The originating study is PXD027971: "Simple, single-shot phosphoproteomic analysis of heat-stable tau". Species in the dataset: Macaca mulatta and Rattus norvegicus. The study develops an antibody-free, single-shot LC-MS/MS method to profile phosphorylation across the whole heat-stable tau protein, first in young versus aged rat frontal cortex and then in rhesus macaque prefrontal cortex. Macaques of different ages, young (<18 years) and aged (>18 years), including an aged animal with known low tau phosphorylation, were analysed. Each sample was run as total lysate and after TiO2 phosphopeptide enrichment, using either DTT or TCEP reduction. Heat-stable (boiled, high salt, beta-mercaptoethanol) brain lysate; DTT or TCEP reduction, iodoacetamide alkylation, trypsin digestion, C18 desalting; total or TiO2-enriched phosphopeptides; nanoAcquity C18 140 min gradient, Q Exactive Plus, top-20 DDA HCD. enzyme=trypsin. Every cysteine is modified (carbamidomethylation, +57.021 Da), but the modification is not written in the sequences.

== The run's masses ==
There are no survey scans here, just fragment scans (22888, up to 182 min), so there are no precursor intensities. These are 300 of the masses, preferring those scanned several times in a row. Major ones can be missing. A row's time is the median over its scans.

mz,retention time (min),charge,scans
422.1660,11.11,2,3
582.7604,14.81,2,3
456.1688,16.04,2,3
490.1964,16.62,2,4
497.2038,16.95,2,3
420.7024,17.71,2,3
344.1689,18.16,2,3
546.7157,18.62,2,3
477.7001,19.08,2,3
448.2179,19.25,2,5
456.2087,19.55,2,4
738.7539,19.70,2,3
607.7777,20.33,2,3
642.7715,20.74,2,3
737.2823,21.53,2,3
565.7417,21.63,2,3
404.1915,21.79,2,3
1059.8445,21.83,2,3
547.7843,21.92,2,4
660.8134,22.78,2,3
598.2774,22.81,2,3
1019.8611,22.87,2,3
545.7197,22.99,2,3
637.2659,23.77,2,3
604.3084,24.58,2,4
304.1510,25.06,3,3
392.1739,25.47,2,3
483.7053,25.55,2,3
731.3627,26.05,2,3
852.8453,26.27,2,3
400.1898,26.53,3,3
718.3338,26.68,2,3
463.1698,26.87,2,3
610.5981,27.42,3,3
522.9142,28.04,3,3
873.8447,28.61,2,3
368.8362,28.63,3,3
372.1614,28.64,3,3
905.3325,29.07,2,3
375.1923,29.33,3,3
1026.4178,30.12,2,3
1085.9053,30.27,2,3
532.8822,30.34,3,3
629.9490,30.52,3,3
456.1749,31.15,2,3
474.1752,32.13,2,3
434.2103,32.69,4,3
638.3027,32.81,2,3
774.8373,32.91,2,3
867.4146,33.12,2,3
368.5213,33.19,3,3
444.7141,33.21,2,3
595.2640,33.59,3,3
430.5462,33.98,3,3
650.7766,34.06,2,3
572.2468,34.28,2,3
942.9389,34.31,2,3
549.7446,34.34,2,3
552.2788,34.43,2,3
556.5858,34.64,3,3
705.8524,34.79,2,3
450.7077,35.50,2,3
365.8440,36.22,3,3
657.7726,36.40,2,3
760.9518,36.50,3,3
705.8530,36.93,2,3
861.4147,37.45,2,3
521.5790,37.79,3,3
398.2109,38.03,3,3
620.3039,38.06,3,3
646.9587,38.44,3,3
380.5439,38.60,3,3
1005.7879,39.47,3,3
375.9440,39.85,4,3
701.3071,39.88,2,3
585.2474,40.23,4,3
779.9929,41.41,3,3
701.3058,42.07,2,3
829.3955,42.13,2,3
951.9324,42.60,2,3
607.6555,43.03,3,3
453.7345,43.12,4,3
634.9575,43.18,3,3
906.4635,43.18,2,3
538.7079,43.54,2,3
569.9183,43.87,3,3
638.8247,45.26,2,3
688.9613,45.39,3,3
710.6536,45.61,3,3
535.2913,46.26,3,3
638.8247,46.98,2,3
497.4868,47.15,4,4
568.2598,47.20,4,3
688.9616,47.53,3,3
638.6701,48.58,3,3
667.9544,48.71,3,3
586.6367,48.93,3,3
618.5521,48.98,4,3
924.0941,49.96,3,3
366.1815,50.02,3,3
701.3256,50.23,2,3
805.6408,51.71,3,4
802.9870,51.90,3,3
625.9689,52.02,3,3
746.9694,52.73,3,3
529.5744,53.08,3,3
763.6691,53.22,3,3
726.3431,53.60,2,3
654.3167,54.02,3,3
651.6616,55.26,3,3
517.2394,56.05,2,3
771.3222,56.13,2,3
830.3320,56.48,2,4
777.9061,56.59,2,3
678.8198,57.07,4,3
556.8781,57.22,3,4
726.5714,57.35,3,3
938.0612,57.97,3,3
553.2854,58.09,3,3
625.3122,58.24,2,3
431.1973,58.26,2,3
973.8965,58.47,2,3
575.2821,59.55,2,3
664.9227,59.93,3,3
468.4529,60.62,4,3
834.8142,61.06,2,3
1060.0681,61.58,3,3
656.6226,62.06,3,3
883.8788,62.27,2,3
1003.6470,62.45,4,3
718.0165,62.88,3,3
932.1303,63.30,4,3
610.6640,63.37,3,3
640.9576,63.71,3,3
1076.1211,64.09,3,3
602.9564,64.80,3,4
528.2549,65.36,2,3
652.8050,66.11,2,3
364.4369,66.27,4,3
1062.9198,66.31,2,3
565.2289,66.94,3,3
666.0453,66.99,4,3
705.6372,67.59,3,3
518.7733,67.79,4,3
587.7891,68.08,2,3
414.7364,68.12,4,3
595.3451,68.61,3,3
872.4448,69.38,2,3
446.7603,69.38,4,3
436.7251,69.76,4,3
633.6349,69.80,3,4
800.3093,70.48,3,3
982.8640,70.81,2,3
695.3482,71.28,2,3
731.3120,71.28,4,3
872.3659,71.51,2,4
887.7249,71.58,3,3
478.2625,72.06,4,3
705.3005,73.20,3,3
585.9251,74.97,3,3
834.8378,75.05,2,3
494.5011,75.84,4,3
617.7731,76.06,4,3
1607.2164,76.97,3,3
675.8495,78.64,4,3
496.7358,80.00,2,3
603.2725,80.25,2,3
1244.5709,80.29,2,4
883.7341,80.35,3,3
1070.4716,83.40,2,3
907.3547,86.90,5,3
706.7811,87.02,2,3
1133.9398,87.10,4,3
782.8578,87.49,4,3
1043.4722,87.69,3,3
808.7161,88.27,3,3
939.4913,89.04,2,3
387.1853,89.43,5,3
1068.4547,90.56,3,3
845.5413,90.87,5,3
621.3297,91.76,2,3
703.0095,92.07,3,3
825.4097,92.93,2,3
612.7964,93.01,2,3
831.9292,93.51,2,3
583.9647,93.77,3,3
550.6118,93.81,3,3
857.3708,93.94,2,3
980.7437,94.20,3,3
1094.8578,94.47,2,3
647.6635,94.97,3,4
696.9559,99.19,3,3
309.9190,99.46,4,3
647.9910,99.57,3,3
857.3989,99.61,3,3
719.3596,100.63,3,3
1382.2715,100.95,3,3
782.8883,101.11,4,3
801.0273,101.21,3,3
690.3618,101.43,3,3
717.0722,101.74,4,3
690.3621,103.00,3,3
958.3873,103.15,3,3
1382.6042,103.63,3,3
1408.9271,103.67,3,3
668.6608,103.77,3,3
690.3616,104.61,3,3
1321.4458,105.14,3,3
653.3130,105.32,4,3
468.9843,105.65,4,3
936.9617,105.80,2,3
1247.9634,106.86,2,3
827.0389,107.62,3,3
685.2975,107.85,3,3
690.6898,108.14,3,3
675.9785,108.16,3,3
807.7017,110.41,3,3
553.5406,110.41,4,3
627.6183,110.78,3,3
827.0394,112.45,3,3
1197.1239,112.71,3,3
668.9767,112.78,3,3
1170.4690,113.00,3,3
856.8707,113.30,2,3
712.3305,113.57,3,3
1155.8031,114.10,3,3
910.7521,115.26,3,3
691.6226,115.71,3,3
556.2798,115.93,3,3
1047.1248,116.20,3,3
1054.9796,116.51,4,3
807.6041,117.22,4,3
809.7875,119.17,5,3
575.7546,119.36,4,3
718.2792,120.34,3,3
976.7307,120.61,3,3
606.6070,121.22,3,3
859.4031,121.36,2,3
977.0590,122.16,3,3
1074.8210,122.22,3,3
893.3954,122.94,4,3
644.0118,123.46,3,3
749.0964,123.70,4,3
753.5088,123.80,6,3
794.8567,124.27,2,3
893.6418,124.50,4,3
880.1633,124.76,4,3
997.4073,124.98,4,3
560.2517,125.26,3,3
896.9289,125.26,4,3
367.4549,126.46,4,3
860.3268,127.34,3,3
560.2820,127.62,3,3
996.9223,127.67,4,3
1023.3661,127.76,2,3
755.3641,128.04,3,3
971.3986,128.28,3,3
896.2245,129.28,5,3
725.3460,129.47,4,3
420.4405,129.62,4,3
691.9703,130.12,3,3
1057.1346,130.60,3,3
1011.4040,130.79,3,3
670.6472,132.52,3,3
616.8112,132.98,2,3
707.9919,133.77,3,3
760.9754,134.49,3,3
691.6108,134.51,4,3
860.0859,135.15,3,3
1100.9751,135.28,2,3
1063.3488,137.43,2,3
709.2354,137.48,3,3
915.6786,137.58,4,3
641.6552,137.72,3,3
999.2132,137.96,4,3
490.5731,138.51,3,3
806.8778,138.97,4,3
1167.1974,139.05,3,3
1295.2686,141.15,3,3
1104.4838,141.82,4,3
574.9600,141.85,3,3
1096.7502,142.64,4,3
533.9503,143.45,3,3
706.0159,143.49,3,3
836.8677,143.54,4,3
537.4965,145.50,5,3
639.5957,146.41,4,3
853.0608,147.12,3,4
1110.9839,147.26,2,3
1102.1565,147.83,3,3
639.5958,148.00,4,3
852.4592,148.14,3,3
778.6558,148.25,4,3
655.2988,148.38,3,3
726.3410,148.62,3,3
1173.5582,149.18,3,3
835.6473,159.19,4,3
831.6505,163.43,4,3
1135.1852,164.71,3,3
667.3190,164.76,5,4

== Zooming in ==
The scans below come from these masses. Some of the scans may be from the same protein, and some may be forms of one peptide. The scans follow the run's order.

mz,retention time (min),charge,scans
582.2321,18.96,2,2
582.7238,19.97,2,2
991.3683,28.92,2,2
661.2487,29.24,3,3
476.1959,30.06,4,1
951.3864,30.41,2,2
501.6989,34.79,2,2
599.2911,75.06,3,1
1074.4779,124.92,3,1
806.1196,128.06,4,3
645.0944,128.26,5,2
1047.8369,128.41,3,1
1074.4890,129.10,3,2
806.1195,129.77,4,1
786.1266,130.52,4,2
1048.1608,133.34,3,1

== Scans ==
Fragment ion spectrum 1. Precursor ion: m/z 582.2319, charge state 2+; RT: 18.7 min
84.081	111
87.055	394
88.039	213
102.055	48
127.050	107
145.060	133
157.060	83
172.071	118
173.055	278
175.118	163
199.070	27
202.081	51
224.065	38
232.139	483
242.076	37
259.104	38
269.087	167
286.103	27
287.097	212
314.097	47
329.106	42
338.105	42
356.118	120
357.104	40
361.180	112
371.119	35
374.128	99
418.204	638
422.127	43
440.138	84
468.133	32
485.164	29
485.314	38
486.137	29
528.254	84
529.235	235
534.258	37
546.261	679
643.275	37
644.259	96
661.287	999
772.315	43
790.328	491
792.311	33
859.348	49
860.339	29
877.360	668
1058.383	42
Peaks accounted for: y1 +R 175.118; y2 +G 232.139; y3 +E 361.180; y4 +G 418.204; y5 +Q 546.261; y6 +D 661.287; y7 +E 790.328; y8 +S 877.360; b2 +DG 173.055; b3 +N 287.097; b4 +S 374.128; y5-H2O 528.254; y5-NH3 529.235; y6-H2O 643.275; y6-NH3 644.259; y7-H2O 772.315; y8-H2O 859.348; y8-NH3 860.339; b3-H2O 269.087; b4-H2O 356.118; b4-NH3 357.104; b5-H2O 485.164; a1 88.039; a2 145.060; a3 259.104; int(GN) 172.071; int(NS) 202.081; immonium N 87.055; immonium E 102.055
Hits:
* DGNSEDQGEGR [0.99]
Protein: Protein phosphatase 1 regulatory subunit 1B (Ppp1r1b, Q6J4I0, Rattus norvegicus)

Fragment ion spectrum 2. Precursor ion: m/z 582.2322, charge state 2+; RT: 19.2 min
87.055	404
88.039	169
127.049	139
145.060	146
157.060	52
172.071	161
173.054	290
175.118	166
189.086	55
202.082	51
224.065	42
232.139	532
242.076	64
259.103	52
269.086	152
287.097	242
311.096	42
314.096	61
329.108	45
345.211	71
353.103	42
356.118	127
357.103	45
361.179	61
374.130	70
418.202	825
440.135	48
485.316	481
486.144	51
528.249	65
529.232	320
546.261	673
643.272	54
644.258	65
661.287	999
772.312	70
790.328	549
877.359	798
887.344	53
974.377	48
Same precursor as scan 1. The peaks in common include that scan's y1, y2, y3, y4, y5, y6, y7 and y8.
Peaks accounted for: y1 +R 175.118; y2 +G 232.139; y3 +E 361.179; y4 +G 418.202; y5 +Q 546.261; y6 +D 661.287; y7 +E 790.328; y8 +S 877.359; b2 +DG 173.054; b3 +N 287.097; b4 +S 374.130; y5-H2O 528.249; y5-NH3 529.232; y6-H2O 643.272; y6-NH3 644.258; y7-H2O 772.312; y9-NH3 974.377; b3-H2O 269.086; b4-H2O 356.118; b4-NH3 357.103; b5-NH3 486.144; a1 88.039; a2 145.060; a3 259.103; int(GN) 172.071; int(NS) 202.082; immonium N 87.055
Hits:
* DGNSEDQGEGR [0.99]
Protein: Protein phosphatase 1 regulatory subunit 1B (Ppp1r1b, Q6J4I0, Rattus norvegicus)

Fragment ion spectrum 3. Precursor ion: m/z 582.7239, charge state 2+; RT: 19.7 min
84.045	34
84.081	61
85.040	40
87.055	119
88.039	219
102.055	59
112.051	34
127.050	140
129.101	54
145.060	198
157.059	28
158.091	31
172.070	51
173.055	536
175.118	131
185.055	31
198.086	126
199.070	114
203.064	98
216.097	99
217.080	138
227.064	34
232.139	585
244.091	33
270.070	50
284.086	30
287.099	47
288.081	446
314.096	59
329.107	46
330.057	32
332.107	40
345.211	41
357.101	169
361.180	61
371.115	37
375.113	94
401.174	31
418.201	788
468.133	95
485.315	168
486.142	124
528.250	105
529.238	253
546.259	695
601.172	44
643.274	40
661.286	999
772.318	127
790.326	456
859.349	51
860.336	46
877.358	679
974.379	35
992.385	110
Against scan 2, the neutral mass is about 0.98 Da heavier. Shared peaks include scan 2's y1, y2, y3, y4, y5, y6, y7 and y8. Moved by the same mass: scan 2's b3 to 288.081, b4 to 375.113.
Peaks accounted for: y1 +R 175.118; y2 +G 232.139; y3 +E 361.180; y4 +G 418.201; y5 +Q 546.259; y6 +D 661.286; y7 +E 790.326; y8 +S 877.358; y9 +N(deam) 992.385; b2 +DG 173.055; b3 +N(deam) 288.081; b4 +S 375.113; y1-NH3 158.091; y4-NH3 401.174; y5-H2O 528.250; y5-NH3 529.238; y6-H2O 643.274; y7-H2O 772.318; y8-H2O 859.349; y8-NH3 860.336; y9-H2O 974.379; b3-H2O 270.070; b4-H2O 357.101; b5-H2O 486.142; b6-H2O 601.172; a1 88.039; a2 145.060; int(N(deam)S-H2O) 185.055; int(SE-H2O) 199.070; int(N(deam)S) 203.064; int(DQ-CO) 216.097; int(SE) 217.080; int(DQ) 244.091; int(N(deam)SE-H2O) 314.096; int(N(deam)SE) 332.107; immonium E-H2O 84.045; immonium E 102.055
Hits:
* DGN(deam)SEDQGEGR [0.99]
Protein: Protein phosphatase 1 regulatory subunit 1B (Ppp1r1b, Q6J4I0, Rattus norvegicus)

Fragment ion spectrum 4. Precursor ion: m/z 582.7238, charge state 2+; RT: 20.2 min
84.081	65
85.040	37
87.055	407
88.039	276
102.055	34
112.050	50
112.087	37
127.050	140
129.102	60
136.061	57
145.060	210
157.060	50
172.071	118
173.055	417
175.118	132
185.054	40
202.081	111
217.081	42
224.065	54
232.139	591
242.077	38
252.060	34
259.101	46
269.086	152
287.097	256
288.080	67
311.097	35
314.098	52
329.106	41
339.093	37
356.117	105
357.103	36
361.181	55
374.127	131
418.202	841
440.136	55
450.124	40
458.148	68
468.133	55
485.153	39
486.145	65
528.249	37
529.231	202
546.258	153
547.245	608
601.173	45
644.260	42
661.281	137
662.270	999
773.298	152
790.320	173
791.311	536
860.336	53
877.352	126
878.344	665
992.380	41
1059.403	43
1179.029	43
The same precursor as scan 3. A modification may sit on another residue here, which would move the fragments between the two sites. Shared peaks include that scan's b2, y1, y2, y3, y4 and y9.
Peaks accounted for: y1 +R 175.118; y2 +G 232.139; y3 +E 361.181; y4 +G 418.202; y5 +Q(deam) 547.245; y6 +D 662.270; y7 +E 791.311; y8 +S 878.344; y9 +N 992.380; b2 +DG 173.055; b3 +N 287.097; b4 +S 374.127; y5-H2O 529.231; y6-H2O 644.260; y7-H2O 773.298; y8-H2O 860.336; b3-H2O 269.086; b4-H2O 356.117; b4-NH3 357.103; b5-NH3 486.145; b6-NH3 601.173; a1 88.039; a2 145.060; a3 259.101; int(GN) 172.071; int(NS) 202.081; int(SE) 217.081; immonium N 87.055; immonium E 102.055; immonium R-NH3 112.087
Hits:
* DGNSEDQ(deam)GEGR [0.70]
Protein: Protein phosphatase 1 regulatory subunit 1B (Ppp1r1b, Q6J4I0, Rattus norvegicus), if the peptide is right

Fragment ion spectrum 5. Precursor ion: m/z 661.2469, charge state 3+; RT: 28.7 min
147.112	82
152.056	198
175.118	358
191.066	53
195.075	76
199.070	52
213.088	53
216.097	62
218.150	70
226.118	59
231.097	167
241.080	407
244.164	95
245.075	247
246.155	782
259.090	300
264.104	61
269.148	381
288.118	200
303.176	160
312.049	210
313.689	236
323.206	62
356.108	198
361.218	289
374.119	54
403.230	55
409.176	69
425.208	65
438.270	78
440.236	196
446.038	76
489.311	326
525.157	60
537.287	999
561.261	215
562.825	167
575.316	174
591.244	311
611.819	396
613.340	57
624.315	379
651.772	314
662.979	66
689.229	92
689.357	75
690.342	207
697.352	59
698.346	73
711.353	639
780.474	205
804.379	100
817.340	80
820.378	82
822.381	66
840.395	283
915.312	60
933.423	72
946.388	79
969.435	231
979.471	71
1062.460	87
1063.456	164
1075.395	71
Peaks accounted for: y1 +R 175.118; y2 +Q 303.176; y3 +H 440.236; y4 +P 537.287; y4^2 269.148; y5 +S 624.315; y6 +S 711.353; y7 +E 840.395; y8 +E 969.435; y7-H2O 822.381; b6-H3PO4 689.229; b8-H3PO4 915.312
Hits:
* VSEHS(ph)S(ph)PEEESSPHQR [0.60]
* VS(ph)EHSS(ph)PEEESSPHQR [0.30]
* VS(ph)EHS(ph)SPEEESSPHQR [0.10]
Protein: Protein phosphatase 1 regulatory subunit 1B (Ppp1r1b, Q6J4I0, Rattus norvegicus)

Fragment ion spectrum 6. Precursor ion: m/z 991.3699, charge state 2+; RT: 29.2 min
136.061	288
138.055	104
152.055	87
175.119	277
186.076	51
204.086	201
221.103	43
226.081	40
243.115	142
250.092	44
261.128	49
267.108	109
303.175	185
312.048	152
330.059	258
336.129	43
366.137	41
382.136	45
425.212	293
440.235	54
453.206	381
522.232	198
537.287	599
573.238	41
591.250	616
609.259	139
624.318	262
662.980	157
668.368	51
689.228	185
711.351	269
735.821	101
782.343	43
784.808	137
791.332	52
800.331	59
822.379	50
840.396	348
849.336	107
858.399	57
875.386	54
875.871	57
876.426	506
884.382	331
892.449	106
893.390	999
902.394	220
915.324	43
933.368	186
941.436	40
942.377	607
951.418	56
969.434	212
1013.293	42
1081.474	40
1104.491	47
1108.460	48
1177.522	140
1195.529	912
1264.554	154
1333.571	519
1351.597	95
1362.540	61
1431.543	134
Peaks accounted for: y1 +R 175.119; y2 +Q 303.175; y3 +H 440.235; y4 +P 537.287; y5 +S 624.318; y6 +S 711.351; y7 +E 840.396; y8 +E 969.434; y10 +PE 1195.529; y11 +S(ph) 1362.540; b4 453.206; b8 1013.293; y7-H2O 822.379; y8-H2O 951.418; y10-H2O 1177.522; y11-H3PO4 1264.554; y12-H3PO4 1431.543; y13-H3PO4^2 784.808; y14-H3PO4^2 849.336; b5-H3PO4 522.232; b6-H3PO4 689.228; b8-H3PO4 915.324; a4 425.212; p-H3PO4^2 942.377; int(EH) 267.108
Hits:
* VSEHS(ph)S(ph)PEEESSPHQR [0.99]
Protein: Protein phosphatase 1 regulatory subunit 1B (Ppp1r1b, Q6J4I0, Rattus norvegicus)

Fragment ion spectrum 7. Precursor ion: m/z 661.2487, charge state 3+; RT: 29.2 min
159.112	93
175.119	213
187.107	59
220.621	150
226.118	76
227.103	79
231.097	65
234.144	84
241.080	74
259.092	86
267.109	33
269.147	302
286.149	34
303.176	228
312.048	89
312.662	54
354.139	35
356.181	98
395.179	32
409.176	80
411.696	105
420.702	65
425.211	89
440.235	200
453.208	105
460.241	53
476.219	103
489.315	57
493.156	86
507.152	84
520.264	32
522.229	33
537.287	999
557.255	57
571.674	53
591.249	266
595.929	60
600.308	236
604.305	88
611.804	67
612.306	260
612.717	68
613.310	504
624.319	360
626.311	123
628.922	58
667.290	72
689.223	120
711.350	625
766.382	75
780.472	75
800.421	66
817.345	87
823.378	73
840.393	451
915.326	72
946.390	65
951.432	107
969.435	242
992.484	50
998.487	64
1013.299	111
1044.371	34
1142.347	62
The same neutral mass as scan 6, in a different charge state and at about the same time. The peaks in common include that scan's y1, y2, y3, y4, y5, y6, y7 and y8.
Peaks accounted for: y1 +R 175.119; y2 +Q 303.176; y3 +H 440.235; y3^2 220.621; y4 +P 537.287; y4^2 269.147; y5 +S 624.319; y5^2 312.662; y6 +S 711.350; y6^2 356.181; y7 +E 840.393; y7^2 420.702; y8 +E 969.435; b2 +VS 187.107; b4 +EH 453.208; b8 1013.299; b8^2 507.152; b9 +E 1142.347; b9^2 571.674; y2-NH3 286.149; y4-NH3 520.264; y7-H2O^2 411.696; y8-H2O 951.432; y8-H2O^2 476.219; b5-H3PO4 522.229; b6-H3PO4 689.223; b8-H3PO4 915.326; b9-H3PO4 1044.371; a2 159.112; a4 425.211; int(PE) 227.103; int(EE-CO) 231.097; int(EE-H2O) 241.080; int(EE) 259.092; int(EH) 267.109; int(SEH) 354.139
Hits:
* VSEHS(ph)S(ph)PEEESSPHQR [0.98]
Protein: Protein phosphatase 1 regulatory subunit 1B (Ppp1r1b, Q6J4I0, Rattus norvegicus)

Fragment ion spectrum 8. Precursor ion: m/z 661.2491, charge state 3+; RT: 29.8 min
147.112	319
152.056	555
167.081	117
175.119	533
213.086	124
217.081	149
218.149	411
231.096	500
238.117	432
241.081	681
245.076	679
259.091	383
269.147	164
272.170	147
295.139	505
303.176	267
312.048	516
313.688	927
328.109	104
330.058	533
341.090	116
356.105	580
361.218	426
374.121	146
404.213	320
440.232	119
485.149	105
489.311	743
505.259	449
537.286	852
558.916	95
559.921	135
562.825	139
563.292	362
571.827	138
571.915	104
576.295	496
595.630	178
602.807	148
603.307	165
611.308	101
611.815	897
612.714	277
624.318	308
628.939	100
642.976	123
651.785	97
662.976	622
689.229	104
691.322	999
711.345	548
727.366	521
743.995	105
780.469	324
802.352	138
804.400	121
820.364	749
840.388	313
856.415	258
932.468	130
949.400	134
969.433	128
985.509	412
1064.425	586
Same neutral mass as scan 6, in a different charge state. The peaks in common include scan 6's y1, y2, y3, y4, y5, y6, y7 and y8.
Peaks accounted for: y1 +R 175.119; y2 +Q 303.176; y3 +H 440.232; y4 +P 537.286; y4^2 269.147; y5 +S 624.318; y6 +S 711.345; y7 +E 840.388; y8 +E 969.433; b6-H3PO4 689.229
Hits:
* VSEHS(ph)S(ph)PEEESSPHQR [0.50]
* VS(ph)EHSS(ph)PEEESSPHQR [0.35]
* VS(ph)EHS(ph)SPEEESSPHQR [0.10]
Protein: Protein phosphatase 1 regulatory subunit 1B (Ppp1r1b, Q6J4I0, Rattus norvegicus)

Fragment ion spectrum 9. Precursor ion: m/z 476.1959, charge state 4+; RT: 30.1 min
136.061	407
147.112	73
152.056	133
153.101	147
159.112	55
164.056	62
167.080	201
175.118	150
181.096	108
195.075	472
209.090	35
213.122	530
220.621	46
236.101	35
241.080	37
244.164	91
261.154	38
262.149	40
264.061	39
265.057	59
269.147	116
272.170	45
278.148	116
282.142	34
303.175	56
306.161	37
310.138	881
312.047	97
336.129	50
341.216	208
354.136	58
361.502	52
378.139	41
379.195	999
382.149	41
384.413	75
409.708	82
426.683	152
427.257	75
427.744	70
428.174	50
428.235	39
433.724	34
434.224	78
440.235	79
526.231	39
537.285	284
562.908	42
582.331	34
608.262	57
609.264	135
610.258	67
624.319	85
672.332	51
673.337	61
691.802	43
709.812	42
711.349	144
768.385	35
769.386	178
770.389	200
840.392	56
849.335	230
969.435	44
Against scan 7, the neutral mass is about 79.97 Da lighter. The peaks in common include that scan's y3, y3^2, y4, y4^2, y5, y6, y7 and y8.
Peaks accounted for: y1 +R 175.118; y2 +Q 303.175; y3 +H 440.235; y3^2 220.621; y4 +P 537.285; y4^2 269.147; y5 +S 624.319; y6 +S 711.349; y7 +E 840.392; y8 +E 969.435; y14-H2O^2 849.335; b6-H3PO4 609.264; a2 159.112
Hits:
* VSEHSS(ph)PEEESSPHQR [0.65]
* VSEHS(ph)SPEEESSPHQR [0.20]
* VS(ph)EHSSPEEESSPHQR [0.10]
Protein: Protein phosphatase 1 regulatory subunit 1B (Ppp1r1b, Q6J4I0, Rattus norvegicus)

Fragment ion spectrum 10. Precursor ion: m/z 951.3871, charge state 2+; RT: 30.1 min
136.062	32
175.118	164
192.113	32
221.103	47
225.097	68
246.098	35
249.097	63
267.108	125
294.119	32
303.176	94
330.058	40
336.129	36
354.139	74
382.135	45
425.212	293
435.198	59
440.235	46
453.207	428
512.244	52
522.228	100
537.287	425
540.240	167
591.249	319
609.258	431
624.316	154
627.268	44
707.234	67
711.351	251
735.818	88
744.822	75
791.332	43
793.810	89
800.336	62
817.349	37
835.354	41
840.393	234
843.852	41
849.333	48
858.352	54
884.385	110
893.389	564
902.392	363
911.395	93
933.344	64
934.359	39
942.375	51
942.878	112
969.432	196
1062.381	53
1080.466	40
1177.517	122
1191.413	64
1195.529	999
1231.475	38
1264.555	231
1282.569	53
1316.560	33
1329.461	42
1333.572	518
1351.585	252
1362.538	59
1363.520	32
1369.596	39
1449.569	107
Against scan 7, the neutral mass is about 79.96 Da lighter. Shared peaks include that scan's y1, y2, y3, y4, y5, y6, y7 and y8. Shifted by that mass: that scan's b8 to 933.344, b9 to 1062.381.
Peaks accounted for: y1 +R 175.118; y2 +Q 303.176; y3 +H 440.235; y4 +P 537.287; y5 +S 624.316; y6 +S 711.351; y7 +E 840.393; y8 +E 969.432; y10 +PE 1195.529; y11 +S(ph) 1362.538; y12 +S 1449.569; y13^2 +H 793.810; b4 453.207; b5 +S 540.240; b6 +S(ph) 707.234; b8 +PE 933.344; b9 +E 1062.381; b10 +E 1191.413; y9-H2O 1080.466; y10-H2O 1177.517; y11-H3PO4 1264.555; y12-H3PO4 1351.585; y13-H3PO4^2 744.822; y14-H2O^2 849.333; b4-H2O 435.198; b5-H2O 522.228; b6-H3PO4 609.258; b8-H3PO4 835.354; a4 425.212; a5 512.244; p-H3PO4^2 902.392; p-H2O^2 942.375; p-NH3^2 942.878; int(HS) 225.097; int(EH-H2O) 249.097; int(EH) 267.108; int(SEH-H2O) 336.129; int(SEH) 354.139
Hits:
* VSEHSS(ph)PEEESSPHQR [0.99]
Protein: Protein phosphatase 1 regulatory subunit 1B (Ppp1r1b, Q6J4I0, Rattus norvegicus)

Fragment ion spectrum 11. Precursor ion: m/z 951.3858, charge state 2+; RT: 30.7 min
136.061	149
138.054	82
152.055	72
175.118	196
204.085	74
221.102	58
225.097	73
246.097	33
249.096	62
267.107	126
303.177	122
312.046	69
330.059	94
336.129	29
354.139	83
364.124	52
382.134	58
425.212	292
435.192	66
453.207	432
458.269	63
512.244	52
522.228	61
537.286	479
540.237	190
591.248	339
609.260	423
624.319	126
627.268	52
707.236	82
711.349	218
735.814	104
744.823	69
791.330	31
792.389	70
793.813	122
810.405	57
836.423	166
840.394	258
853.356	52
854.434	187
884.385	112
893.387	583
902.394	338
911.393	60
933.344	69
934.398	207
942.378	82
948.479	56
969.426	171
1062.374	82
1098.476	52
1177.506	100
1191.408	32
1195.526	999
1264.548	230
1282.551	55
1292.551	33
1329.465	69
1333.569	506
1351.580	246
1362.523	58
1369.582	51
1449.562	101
Same precursor as scan 10. Recurring here: that scan's y5, y6, y7, y8, y10, y11, y12 and y13^2.
Peaks accounted for: y1 +R 175.118; y2 +Q 303.177; y4 +PH 537.286; y5 +S 624.319; y6 +S 711.349; y7 +E 840.394; y8 +E 969.426; y9 +E 1098.476; y10 +P 1195.526; y11 +S(ph) 1362.523; y12 +S 1449.562; y13^2 +H 793.813; b4 453.207; b5 +S 540.237; b6 +S(ph) 707.236; b9 +PEE 1062.374; b10 +E 1191.408; y10-H2O 1177.506; y11-H3PO4 1264.548; y12-H3PO4 1351.580; y13-H3PO4^2 744.823; b4-H2O 435.192; b5-H2O 522.228; b6-H3PO4 609.260; a4 425.212; a5 512.244; p-H3PO4^2 902.394; p-H2O^2 942.378; int(HS) 225.097; int(EH-H2O) 249.096; int(EH) 267.107; int(SEH-H2O) 336.129; int(SEH) 354.139
Hits:
* VSEHSS(ph)PEEESSPHQR [0.99]
Protein: Protein phosphatase 1 regulatory subunit 1B (Ppp1r1b, Q6J4I0, Rattus norvegicus)

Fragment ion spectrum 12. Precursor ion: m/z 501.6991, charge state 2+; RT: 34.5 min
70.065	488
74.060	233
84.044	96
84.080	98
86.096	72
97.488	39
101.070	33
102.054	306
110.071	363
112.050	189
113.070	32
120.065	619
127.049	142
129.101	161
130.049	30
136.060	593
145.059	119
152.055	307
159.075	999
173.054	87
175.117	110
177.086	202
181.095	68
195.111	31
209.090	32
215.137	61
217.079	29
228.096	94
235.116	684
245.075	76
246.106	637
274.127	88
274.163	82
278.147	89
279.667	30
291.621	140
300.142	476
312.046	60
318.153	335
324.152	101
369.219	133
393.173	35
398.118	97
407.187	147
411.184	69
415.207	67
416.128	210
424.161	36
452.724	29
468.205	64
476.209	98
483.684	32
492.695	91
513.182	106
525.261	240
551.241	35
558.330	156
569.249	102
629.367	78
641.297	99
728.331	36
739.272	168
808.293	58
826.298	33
Peaks accounted for: y1 +T 120.065; y2 +G 177.086; b2 +HP 235.116; b3 +T(ph) 416.128; b4 +P 513.182; b6 +PE 739.272; b7 +S 826.298; y1-H2O 102.054; y2-H2O 159.075; y3-H2O 246.106; y6-H2O 569.249; b3-H3PO4 318.153; b3-H2O 398.118; b4-H3PO4 415.207; b6-H3PO4 641.297; b7-H3PO4 728.331; b7-H2O 808.293; b8-H3PO4^2 393.173; p-H2O^2 492.695; int(SG-H2O) 127.049; int(SG) 145.059; int(PP) 195.111; int(ES) 217.079; int(PPE) 324.152; int(PPES) 411.184; int(PPESG) 468.205; immonium P 70.065; immonium T 74.060; immonium E-H2O 84.044; immonium H 110.071
Hits:
* HPT(ph)PPESGT [0.99]
Protein: Protein phosphatase 1 regulatory subunit 1B (Ppp1r1b, Q6J4I0, Rattus norvegicus)

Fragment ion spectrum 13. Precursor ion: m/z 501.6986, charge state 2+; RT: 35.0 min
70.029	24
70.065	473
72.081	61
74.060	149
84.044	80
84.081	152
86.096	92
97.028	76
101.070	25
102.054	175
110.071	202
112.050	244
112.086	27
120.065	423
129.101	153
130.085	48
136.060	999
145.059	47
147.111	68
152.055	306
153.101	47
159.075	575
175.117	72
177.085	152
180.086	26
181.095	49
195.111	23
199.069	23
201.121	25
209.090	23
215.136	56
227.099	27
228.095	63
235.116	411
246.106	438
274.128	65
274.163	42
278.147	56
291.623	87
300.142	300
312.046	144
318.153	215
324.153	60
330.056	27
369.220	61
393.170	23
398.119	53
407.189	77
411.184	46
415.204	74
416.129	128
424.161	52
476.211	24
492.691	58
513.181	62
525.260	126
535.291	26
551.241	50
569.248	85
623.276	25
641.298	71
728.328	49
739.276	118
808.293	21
The same precursor as scan 12. Recurring here: that scan's b2, b3, b4, b6, y1 and y2.
Peaks accounted for: y1 +T 120.065; y2 +G 177.085; b2 +HP 235.116; b3 +T(ph) 416.129; b4 +P 513.181; b6 +PE 739.276; y1-H2O 102.054; y2-H2O 159.075; y3-H2O 246.106; y6-H2O 569.248; b3-H3PO4 318.153; b3-H2O 398.119; b4-H3PO4 415.204; b6-H3PO4 641.298; b7-H3PO4 728.328; b7-H2O 808.293; p-H2O^2 492.691; int(SG) 145.059; int(PP) 195.111; int(PE-H2O) 209.090; int(PE) 227.099; int(PPE) 324.153; int(PPES) 411.184; immonium P 70.065; immonium T 74.060; immonium E-H2O 84.044; immonium H 110.071
Hits:
* HPT(ph)PPESGT [0.99]
Protein: Protein phosphatase 1 regulatory subunit 1B (Ppp1r1b, Q6J4I0, Rattus norvegicus)

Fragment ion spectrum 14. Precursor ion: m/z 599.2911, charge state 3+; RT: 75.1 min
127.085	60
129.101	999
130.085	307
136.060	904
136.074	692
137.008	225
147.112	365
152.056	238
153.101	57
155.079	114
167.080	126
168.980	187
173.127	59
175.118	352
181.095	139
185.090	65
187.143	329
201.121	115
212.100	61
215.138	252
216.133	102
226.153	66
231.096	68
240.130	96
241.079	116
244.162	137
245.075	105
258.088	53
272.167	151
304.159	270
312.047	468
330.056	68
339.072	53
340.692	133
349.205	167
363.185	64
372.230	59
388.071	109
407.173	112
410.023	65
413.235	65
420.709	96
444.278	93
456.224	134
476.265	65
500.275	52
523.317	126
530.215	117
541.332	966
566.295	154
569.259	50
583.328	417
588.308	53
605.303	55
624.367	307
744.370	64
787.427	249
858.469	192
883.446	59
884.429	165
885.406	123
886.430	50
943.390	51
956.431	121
Peaks accounted for: y1 +K 147.112; y4 +PSL 444.278; y5 +P 541.332; y7 +YT(ph) 885.406; y8 +A 956.431; b2 +SK 216.133; b3 +R 372.230; b5 +PN 583.328; b6^2 +P 340.692; b7^2 +C 420.709; b8^2 +A 456.224; y1-H2O 129.101; y1-NH3 130.085; y5-H2O 523.317; y6-H3PO4 624.367; y7-H3PO4 787.427; y8-H3PO4 858.469; b5-NH3 566.295; immonium Y 136.074
Hits:
* SKRPNPCAYT(ph)PPSLK [0.99]
Protein: Protein phosphatase 1 regulatory subunit 1B (Ppp1r1b, Q6J4I0, Rattus norvegicus)

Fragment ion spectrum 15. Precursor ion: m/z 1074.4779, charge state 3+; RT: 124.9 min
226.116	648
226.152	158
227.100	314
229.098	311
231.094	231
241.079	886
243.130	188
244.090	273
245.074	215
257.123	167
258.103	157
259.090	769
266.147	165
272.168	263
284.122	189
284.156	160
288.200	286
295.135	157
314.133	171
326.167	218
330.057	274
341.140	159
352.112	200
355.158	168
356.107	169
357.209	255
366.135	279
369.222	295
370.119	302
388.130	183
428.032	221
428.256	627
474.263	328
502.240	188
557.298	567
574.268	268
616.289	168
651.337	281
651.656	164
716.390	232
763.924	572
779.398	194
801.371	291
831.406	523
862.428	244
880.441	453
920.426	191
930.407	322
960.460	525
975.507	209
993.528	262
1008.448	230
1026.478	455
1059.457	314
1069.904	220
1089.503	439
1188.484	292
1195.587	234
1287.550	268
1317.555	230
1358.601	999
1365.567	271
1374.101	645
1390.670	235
Peaks accounted for: y2 +LR 288.200; y4 +GE 474.263; y6 +EL 716.390; y7 +D 831.406; y8 +E 960.460; y9 +E 1089.503; b6 651.337; b7 +Q 779.398; b8 +T 880.441; b9 +I 993.528; y11-H3PO4 1287.550; y12-H3PO4 1358.601; b8-H2O 862.428; b9-H2O 975.507; b24-H2O^2 1365.567; int(EEE-H2O) 370.119; int(EEE) 388.130
Hits:
* IAESHLQTISNLSENQAS(ph)EEEDELGELR [0.90]
Protein: Protein phosphatase 1 regulatory subunit 1B (Ppp1r1b, Q6J4I0, Rattus norvegicus)

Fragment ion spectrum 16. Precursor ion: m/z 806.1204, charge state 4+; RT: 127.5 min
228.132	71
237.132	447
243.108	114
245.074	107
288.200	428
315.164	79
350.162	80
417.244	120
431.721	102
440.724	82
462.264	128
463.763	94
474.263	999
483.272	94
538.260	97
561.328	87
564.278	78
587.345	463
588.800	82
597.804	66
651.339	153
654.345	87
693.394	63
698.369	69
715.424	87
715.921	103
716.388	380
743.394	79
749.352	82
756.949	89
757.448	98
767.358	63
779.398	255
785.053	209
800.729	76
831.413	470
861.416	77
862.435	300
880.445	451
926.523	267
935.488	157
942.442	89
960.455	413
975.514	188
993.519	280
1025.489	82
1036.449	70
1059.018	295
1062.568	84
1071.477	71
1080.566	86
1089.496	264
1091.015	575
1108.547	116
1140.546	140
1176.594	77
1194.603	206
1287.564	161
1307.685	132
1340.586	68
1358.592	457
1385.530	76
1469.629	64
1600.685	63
The same neutral mass as scan 15, in a different charge state, but 3 min later. Recurring here: that scan's b8, b9, y2, y4, y6, y7, y8 and y9.
Peaks accounted for: y2 +LR 288.200; y3 +E 417.244; y4 +G 474.263; y5 +L 587.345; y6 +E 716.388; y7 +D 831.413; y8 +E 960.455; y9 +E 1089.496; y11 +S(ph)E 1385.530; b5 538.260; b6 +L 651.339; b7 +Q 779.398; b8 +T 880.445; b8^2 440.724; b9 +I 993.519; b10 +S 1080.566; b11 +N 1194.603; b11^2 597.804; b12 +L 1307.685; b12^2 654.345; y8-H2O 942.442; y9-H2O 1071.477; y11-H3PO4 1287.564; y12-H3PO4 1358.592; y14-H3PO4 1600.685; b8-H2O 862.435; b8-H2O^2 431.721; b9-H2O 975.514; b11-H2O 1176.594; b11-H2O^2 588.800; int(NL) 228.132; int(NQ) 243.108; int(ED) 245.074; int(ISN) 315.164
Hits:
* IAESHLQTISNLSENQAS(ph)EEEDELGELR [0.98]
Protein: Protein phosphatase 1 regulatory subunit 1B (Ppp1r1b, Q6J4I0, Rattus norvegicus)

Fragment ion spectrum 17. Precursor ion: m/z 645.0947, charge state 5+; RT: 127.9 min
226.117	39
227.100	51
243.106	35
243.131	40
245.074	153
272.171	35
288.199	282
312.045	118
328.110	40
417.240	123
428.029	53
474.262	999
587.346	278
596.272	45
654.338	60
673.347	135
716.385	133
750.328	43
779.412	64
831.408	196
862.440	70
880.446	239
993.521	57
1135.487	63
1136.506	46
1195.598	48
Peaks accounted for: y2 +LR 288.199; y3 +E 417.240; y4 +G 474.262; y5 +L 587.346; y6 +E 716.385; y7 +D 831.408; b8 880.446; b9 +I 993.521; b12^2 +SNL 654.338; b8-H2O 862.440; int(NQ) 243.106; int(EL) 243.131; int(ED) 245.074
Hits:
* IAESHLQTISNLSENQAS(ph)EEEDELGELR [0.40]
* IAESHLQTISNLS(ph)ENQASEEEDELGELR [0.30]
* IAESHLQTIS(ph)NLSENQASEEEDELGELR [0.15]
Protein: Protein phosphatase 1 regulatory subunit 1B (Ppp1r1b, Q6J4I0, Rattus norvegicus)

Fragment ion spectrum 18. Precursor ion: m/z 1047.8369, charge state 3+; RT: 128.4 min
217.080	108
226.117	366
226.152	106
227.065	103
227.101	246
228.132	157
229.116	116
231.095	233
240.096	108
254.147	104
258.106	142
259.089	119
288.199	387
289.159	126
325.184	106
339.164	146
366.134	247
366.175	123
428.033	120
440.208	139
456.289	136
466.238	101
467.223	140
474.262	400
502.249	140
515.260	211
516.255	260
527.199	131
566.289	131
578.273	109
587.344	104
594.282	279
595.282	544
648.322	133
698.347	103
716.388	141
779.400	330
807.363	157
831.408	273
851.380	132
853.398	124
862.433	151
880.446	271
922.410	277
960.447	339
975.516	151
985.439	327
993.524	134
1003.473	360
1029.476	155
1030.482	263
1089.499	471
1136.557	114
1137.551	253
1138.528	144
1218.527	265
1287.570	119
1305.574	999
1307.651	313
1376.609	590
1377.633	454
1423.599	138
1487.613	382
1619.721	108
Compared with scan 15, this peptide measures about 79.92 Da lighter. The peaks in common include scan 15's b8, b9, y2, y4, y6, y7, y8 and y9.
Peaks accounted for: y2 +LR 288.199; y4 +GE 474.262; y5 +L 587.344; y6 +E 716.388; y7 +D 831.408; y8 +E 960.447; y9 +E 1089.499; y10 +E 1218.527; y11 +S 1305.574; y12 +A 1376.609; b7 779.400; b8 +T 880.446; b9 +I 993.524; y11-H2O 1287.570; y13-NH3 1487.613; b8-H2O 862.433; b9-H2O 975.516; int(SHLQ) 466.238; int(ESHL) 467.223
Hits:
* IAESHLQTISNLSENQASEEEDELGELR [0.90]
Protein: Protein phosphatase 1 regulatory subunit 1B (Ppp1r1b, Q6J4I0, Rattus norvegicus)

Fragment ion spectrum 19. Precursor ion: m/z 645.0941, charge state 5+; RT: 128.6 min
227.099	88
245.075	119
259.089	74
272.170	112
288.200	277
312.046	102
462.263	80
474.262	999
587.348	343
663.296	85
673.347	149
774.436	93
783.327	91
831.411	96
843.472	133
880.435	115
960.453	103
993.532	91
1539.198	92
Peaks accounted for: y2 +LR 288.200; y4 +GE 474.262; y5 +L 587.348; y7 +DE 831.411; y8 +E 960.453; b8 880.435; b9 +I 993.532; int(ED) 245.075; int(EE) 259.089
Hits:
* IAESHLQTISNLSENQAS(ph)EEEDELGELR [0.30]
* IAESHLQTIS(ph)NLSENQASEEEDELGELR [0.30]
* IAESHLQTISNLS(ph)ENQASEEEDELGELR [0.25]
Protein: Protein phosphatase 1 regulatory subunit 1B (Ppp1r1b, Q6J4I0, Rattus norvegicus)

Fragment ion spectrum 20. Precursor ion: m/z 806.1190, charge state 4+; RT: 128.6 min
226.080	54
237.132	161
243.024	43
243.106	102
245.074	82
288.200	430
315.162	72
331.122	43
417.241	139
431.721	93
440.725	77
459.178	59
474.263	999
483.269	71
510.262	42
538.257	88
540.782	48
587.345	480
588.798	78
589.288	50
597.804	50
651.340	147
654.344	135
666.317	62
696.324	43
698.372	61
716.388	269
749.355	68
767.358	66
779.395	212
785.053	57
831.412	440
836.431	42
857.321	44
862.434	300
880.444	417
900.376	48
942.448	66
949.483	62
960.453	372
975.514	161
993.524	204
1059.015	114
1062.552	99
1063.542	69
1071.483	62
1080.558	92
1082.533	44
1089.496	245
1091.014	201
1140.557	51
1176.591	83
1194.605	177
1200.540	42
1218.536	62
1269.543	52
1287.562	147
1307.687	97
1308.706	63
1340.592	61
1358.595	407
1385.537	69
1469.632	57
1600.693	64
The same precursor as scan 16. Recurring here: that scan's y3, y4, y5, y6, y7, y8, y9 and y11.
Peaks accounted for: y2 +LR 288.200; y3 +E 417.241; y4 +G 474.263; y5 +L 587.345; y6 +E 716.388; y7 +D 831.412; y8 +E 960.453; y9 +E 1089.496; y10 +E 1218.536; y11 +S(ph) 1385.537; b5 538.257; b6 +L 651.340; b7 +Q 779.395; b8 +T 880.444; b8^2 440.725; b9 +I 993.524; b10 +S 1080.558; b10^2 540.782; b11 +N 1194.605; b11^2 597.804; b12 +L 1307.687; b12^2 654.344; y6-H2O 698.372; y8-H2O 942.448; y9-H2O 1071.483; y11-H3PO4 1287.562; y12-H3PO4 1358.595; y14-H3PO4 1600.693; b8-H2O 862.434; b8-H2O^2 431.721; b9-H2O 975.514; b10-H2O 1062.552; b11-H2O 1176.591; b11-H2O^2 588.798; b11-NH3^2 589.288; a5 510.262; int(NQ) 243.106; int(ED) 245.074; int(ISN) 315.162; int(SEN) 331.122; int(SENQ) 459.178
Hits:
* IAESHLQTISNLSENQAS(ph)EEEDELGELR [0.98]
Protein: Protein phosphatase 1 regulatory subunit 1B (Ppp1r1b, Q6J4I0, Rattus norvegicus)

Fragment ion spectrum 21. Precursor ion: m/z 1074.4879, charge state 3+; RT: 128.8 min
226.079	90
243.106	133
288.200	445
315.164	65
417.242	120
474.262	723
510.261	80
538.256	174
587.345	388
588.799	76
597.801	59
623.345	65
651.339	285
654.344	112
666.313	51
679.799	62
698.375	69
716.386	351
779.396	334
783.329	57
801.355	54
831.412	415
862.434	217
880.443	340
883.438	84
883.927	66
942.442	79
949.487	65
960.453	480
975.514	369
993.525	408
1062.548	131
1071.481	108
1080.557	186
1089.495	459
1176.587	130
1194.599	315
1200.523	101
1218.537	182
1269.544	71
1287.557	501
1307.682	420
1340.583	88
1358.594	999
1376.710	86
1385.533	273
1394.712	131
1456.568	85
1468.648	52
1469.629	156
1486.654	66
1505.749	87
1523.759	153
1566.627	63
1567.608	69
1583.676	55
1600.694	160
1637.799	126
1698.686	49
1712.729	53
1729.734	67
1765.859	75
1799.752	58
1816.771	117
Same neutral mass as scan 20, at another charge and at about the same time. Recurring here: scan 20's y4, y5, y6, y7, y8, y9, y10 and y11.
Peaks accounted for: y2 +LR 288.200; y3 +E 417.242; y4 +G 474.262; y5 +L 587.345; y6 +E 716.386; y7 +D 831.412; y8 +E 960.453; y9 +E 1089.495; y10 +E 1218.537; y11 +S(ph) 1385.533; y12 +A 1456.568; b5 538.256; b6 +L 651.339; b7 +Q 779.396; b8 +T 880.443; b9 +I 993.525; b10 +S 1080.557; b11 +N 1194.599; b11^2 597.801; b12 +L 1307.682; b12^2 654.344; b13 +S 1394.712; b14 +E 1523.759; b15 +N 1637.799; b16 +Q 1765.859; b16^2 883.438; y6-H2O 698.375; y8-H2O 942.442; y9-H2O 1071.481; y10-H2O 1200.523; y11-H3PO4 1287.557; y12-H3PO4 1358.594; y12-H3PO4^2 679.799; y13-H3PO4 1486.654; y13-H2O 1566.627; y13-NH3 1567.608; y14-H3PO4 1600.694; y15-H3PO4 1729.734; y16-H3PO4 1816.771; b8-H2O 862.434; b9-H2O 975.514; b10-H2O 1062.548; b11-H2O 1176.587; b11-H2O^2 588.799; b13-H2O 1376.710; b14-H2O 1505.749; a5 510.261; a6 623.345; int(NQ) 243.106; int(ISN) 315.164
Hits:
* IAESHLQTISNLSENQAS(ph)EEEDELGELR [0.99]
Protein: Protein phosphatase 1 regulatory subunit 1B (Ppp1r1b, Q6J4I0, Rattus norvegicus)

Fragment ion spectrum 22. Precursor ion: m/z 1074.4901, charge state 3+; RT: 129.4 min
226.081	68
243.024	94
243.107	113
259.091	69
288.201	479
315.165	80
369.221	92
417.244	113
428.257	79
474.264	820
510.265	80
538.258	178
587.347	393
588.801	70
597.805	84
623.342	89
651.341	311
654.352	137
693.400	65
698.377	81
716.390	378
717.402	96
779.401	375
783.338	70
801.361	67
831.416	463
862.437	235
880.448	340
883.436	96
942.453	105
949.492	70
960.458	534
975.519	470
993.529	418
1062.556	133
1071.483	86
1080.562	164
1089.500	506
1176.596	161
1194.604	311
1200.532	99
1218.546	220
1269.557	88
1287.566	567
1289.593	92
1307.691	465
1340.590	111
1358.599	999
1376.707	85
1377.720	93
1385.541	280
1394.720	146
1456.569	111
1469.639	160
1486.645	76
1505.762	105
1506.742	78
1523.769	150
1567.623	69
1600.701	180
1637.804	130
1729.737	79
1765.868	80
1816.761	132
The same neutral mass as scan 20, in a different charge state. Recurring here: scan 20's y4, y5, y6, y7, y8, y9, y10 and y11.
Peaks accounted for: y2 +LR 288.201; y3 +E 417.244; y4 +G 474.264; y5 +L 587.347; y6 +E 716.390; y7 +D 831.416; y8 +E 960.458; y9 +E 1089.500; y10 +E 1218.546; y11 +S(ph) 1385.541; y12 +A 1456.569; b5 538.258; b6 +L 651.341; b7 +Q 779.401; b8 +T 880.448; b9 +I 993.529; b10 +S 1080.562; b11 +N 1194.604; b11^2 597.805; b12 +L 1307.691; b12^2 654.352; b13 +S 1394.720; b14 +E 1523.769; b15 +N 1637.804; b16 +Q 1765.868; b16^2 883.436; y6-H2O 698.377; y8-H2O 942.453; y9-H2O 1071.483; y10-H2O 1200.532; y11-H3PO4 1287.566; y12-H3PO4 1358.599; y13-H3PO4 1486.645; y14-H3PO4 1600.701; y15-H3PO4 1729.737; y16-H3PO4 1816.761; b8-H2O 862.437; b9-H2O 975.519; b10-H2O 1062.556; b11-H2O 1176.596; b11-H2O^2 588.801; b13-H2O 1376.707; b14-H2O 1505.762; b14-NH3 1506.742; a5 510.265; int(NQ) 243.107; int(EE) 259.091; int(ISN) 315.165; b13-H2O 13C 1377.720
Hits:
* IAESHLQTISNLSENQAS(ph)EEEDELGELR [0.99]
Protein: Protein phosphatase 1 regulatory subunit 1B (Ppp1r1b, Q6J4I0, Rattus norvegicus)

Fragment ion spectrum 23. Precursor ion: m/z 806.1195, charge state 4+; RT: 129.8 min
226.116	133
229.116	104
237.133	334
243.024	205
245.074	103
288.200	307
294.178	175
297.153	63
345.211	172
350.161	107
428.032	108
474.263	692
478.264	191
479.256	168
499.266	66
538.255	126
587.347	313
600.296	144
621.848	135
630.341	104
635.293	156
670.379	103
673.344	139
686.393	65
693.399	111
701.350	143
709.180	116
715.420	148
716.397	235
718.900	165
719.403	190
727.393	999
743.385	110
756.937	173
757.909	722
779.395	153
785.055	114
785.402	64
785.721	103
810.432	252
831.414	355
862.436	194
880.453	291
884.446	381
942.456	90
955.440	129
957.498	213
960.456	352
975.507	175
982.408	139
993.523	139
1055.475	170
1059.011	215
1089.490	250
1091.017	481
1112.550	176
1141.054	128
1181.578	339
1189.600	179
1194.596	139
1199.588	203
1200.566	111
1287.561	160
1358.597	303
Same neutral mass as scan 22, in a different charge state and at about the same time. Shared peaks include scan 22's b11, y2, y4, y5, y6, y7, y8 and y9.
Peaks accounted for: y2 +LR 288.200; y4 +GE 474.263; y5 +L 587.347; y5^2 294.178; y6 +E 716.397; y7 +D 831.414; y8 +E 960.456; y9 +E 1089.490; b5 538.255; b7 +LQ 779.395; b8 +T 880.453; b9 +I 993.523; b11 +SN 1194.596; y8-H2O 942.456; y11-H3PO4 1287.561; y12-H3PO4 1358.597; b8-H2O 862.436; b9-H2O 975.507
Hits:
* IAESHLQTISNLSENQAS(ph)EEEDELGELR [0.85]
* IAESHLQTISNLS(ph)ENQASEEEDELGELR [0.10]
Protein: Protein phosphatase 1 regulatory subunit 1B (Ppp1r1b, Q6J4I0, Rattus norvegicus)

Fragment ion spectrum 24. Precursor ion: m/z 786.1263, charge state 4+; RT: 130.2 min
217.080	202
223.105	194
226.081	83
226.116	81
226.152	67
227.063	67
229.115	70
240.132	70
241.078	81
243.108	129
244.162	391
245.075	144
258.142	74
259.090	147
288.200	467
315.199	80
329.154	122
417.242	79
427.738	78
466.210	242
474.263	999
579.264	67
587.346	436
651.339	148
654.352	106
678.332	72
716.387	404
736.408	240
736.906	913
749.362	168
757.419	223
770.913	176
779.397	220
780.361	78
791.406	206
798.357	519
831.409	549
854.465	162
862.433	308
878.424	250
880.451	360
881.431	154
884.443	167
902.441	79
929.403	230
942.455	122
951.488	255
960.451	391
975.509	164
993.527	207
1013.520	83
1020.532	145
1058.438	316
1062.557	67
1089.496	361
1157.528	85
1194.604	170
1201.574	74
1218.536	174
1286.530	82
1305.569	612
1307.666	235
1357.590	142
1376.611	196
Same neutral mass as scan 18, at another charge, but 2 min later. The peaks in common include scan 18's y5, y6, y7, y8, y9, y10, y11 and y12.
Peaks accounted for: y2 +LR 288.200; y3 +E 417.242; y4 +G 474.263; y5 +L 587.346; y6 +E 716.387; y7 +D 831.409; y8 +E 960.451; y9 +E 1089.496; y10 +E 1218.536; y11 +S 1305.569; y12 +A 1376.611; b6 651.339; b7 +Q 779.397; b8 +T 880.451; b9 +I 993.527; b11 +SN 1194.604; b8-H2O 862.433; b9-H2O 975.509; b10-H2O 1062.557; int(ES) 217.080; int(ED-H2O) 227.063; int(EE-H2O) 241.078; int(NQ) 243.108; int(ED) 245.075; int(EE) 259.090
Hits:
* IAESHLQTISNLSENQASEEEDELGELR [0.99]
Protein: Protein phosphatase 1 regulatory subunit 1B (Ppp1r1b, Q6J4I0, Rattus norvegicus)

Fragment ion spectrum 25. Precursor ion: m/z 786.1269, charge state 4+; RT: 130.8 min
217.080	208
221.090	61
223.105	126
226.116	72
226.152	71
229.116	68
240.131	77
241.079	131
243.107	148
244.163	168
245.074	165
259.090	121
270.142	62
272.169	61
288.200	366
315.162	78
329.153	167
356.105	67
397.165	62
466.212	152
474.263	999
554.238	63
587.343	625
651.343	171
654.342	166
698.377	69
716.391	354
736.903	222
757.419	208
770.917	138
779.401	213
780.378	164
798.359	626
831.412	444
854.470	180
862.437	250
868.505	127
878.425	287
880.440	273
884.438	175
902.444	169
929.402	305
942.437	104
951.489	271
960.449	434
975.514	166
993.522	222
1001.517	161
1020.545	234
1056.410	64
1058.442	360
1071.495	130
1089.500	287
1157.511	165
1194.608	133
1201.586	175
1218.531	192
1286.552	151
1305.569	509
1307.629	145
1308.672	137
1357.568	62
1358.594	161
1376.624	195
Same precursor as scan 24. Shared peaks include scan 24's y5, y6, y7, y8, y9, y10, y11 and y12.
Peaks accounted for: y2 +LR 288.200; y4 +GE 474.263; y5 +L 587.343; y6 +E 716.391; y7 +D 831.412; y8 +E 960.449; y9 +E 1089.500; y10 +E 1218.531; y11 +S 1305.569; y12 +A 1376.624; b6 651.343; b7 +Q 779.401; b8 +T 880.440; b9 +I 993.522; b11 +SN 1194.608; b12^2 +L 654.342; y6-H2O 698.377; y8-H2O 942.437; y9-H2O 1071.495; y12-H2O 1358.594; b8-H2O 862.437; b9-H2O 975.514; int(ES) 217.080; int(EE-H2O) 241.079; int(NQ) 243.107; int(ED) 245.074; int(EE) 259.090; int(ISN) 315.162
Hits:
* IAESHLQTISNLSENQASEEEDELGELR [0.99]
Protein: Protein phosphatase 1 regulatory subunit 1B (Ppp1r1b, Q6J4I0, Rattus norvegicus)

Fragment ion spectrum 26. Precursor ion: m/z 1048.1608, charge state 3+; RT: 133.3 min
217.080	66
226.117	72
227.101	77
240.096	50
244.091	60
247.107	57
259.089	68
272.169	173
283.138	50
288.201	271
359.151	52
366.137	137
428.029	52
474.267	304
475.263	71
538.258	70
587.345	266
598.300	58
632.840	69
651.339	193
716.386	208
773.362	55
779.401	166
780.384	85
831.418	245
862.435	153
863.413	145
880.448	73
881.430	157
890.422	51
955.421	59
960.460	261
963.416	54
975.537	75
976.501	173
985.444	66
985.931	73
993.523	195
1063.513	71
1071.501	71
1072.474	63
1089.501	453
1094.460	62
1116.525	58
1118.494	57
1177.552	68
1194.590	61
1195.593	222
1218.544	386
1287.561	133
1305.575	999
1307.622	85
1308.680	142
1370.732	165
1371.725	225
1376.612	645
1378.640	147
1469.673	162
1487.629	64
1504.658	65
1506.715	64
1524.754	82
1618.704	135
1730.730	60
Relative to scan 18, the neutral mass is about 0.97 Da heavier. Shared peaks include that scan's y5, y6, y7, y8, y9, y10, y11 and y12.
Peaks accounted for: y2 +LR 288.201; y4 +GE 474.267; y5 +L 587.345; y6 +E 716.386; y7 +D 831.418; y8 +E 960.460; y9 +E 1089.501; y10 +E 1218.544; y11 +S 1305.575; y12 +A 1376.612; y13 +Q 1504.658; y14 +N 1618.704; b5 538.258; b6 +L 651.339; b7 +Q 779.401; b8 +T 880.448; b9 +I 993.523; b11 +SN(deam) 1195.593; b11^2 598.300; b12 +L 1308.680; b14 +SE 1524.754; y9-H2O 1071.501; y9-NH3 1072.474; y11-H2O 1287.561; y13-NH3 1487.629; y15-NH3 1730.730; b8-H2O 862.435; b8-NH3 863.413; b9-H2O 975.537; b9-NH3 976.501; b14-H2O 1506.715; int(ES) 217.080; int(EN) 244.091; int(EE) 259.089
Hits:
* IAESHLQTISN(deam)LSENQASEEEDELGELR [0.95]
Protein: Protein phosphatase 1 regulatory subunit 1B (Ppp1r1b, Q6J4I0, Rattus norvegicus)

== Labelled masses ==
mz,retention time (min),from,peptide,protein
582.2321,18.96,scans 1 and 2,DGNSEDQGEGR,Ppp1r1b
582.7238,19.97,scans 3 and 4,DGN(deam)SEDQGEGR,Ppp1r1b
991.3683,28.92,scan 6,VSEHS(ph)S(ph)PEEESSPHQR,Ppp1r1b
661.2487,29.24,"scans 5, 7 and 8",VSEHS(ph)S(ph)PEEESSPHQR,Ppp1r1b
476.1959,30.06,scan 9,VSEHSS(ph)PEEESSPHQR (site uncertain),Ppp1r1b
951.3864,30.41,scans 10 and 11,VSEHSS(ph)PEEESSPHQR,Ppp1r1b
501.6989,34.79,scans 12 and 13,HPT(ph)PPESGT,Ppp1r1b
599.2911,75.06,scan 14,SKRPNPCAYT(ph)PPSLK,Ppp1r1b
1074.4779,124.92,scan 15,IAESHLQTISNLSENQAS(ph)EEEDELGELR,Ppp1r1b
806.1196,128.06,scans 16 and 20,IAESHLQTISNLSENQAS(ph)EEEDELGELR,Ppp1r1b
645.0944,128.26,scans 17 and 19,IAESHLQTISNLSENQAS(ph)EEEDELGELR (site uncertain),Ppp1r1b
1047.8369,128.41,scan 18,IAESHLQTISNLSENQASEEEDELGELR,Ppp1r1b
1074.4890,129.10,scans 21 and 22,IAESHLQTISNLSENQAS(ph)EEEDELGELR,Ppp1r1b
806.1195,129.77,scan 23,IAESHLQTISNLSENQAS(ph)EEEDELGELR (site uncertain),Ppp1r1b
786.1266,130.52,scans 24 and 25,IAESHLQTISNLSENQASEEEDELGELR,Ppp1r1b
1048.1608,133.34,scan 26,IAESHLQTISN(deam)LSENQASEEEDELGELR,Ppp1r1b

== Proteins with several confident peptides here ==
- Scans 1, 2, 3, 5, 6, 7, 8, 9, 10, 11, 12, 13, 14, 15, 16, 17, 18, 19, 20, 21, 22, 23, 24, 25 and 26: 5 peptides of Protein phosphatase 1 regulatory subunit 1B (Ppp1r1b, Q6J4I0, Rattus norvegicus). These scans cover residues 41-56, 66-80, 85-112, 175-185 and 197-205 of its 205 residues. Scan 4 may belong here too.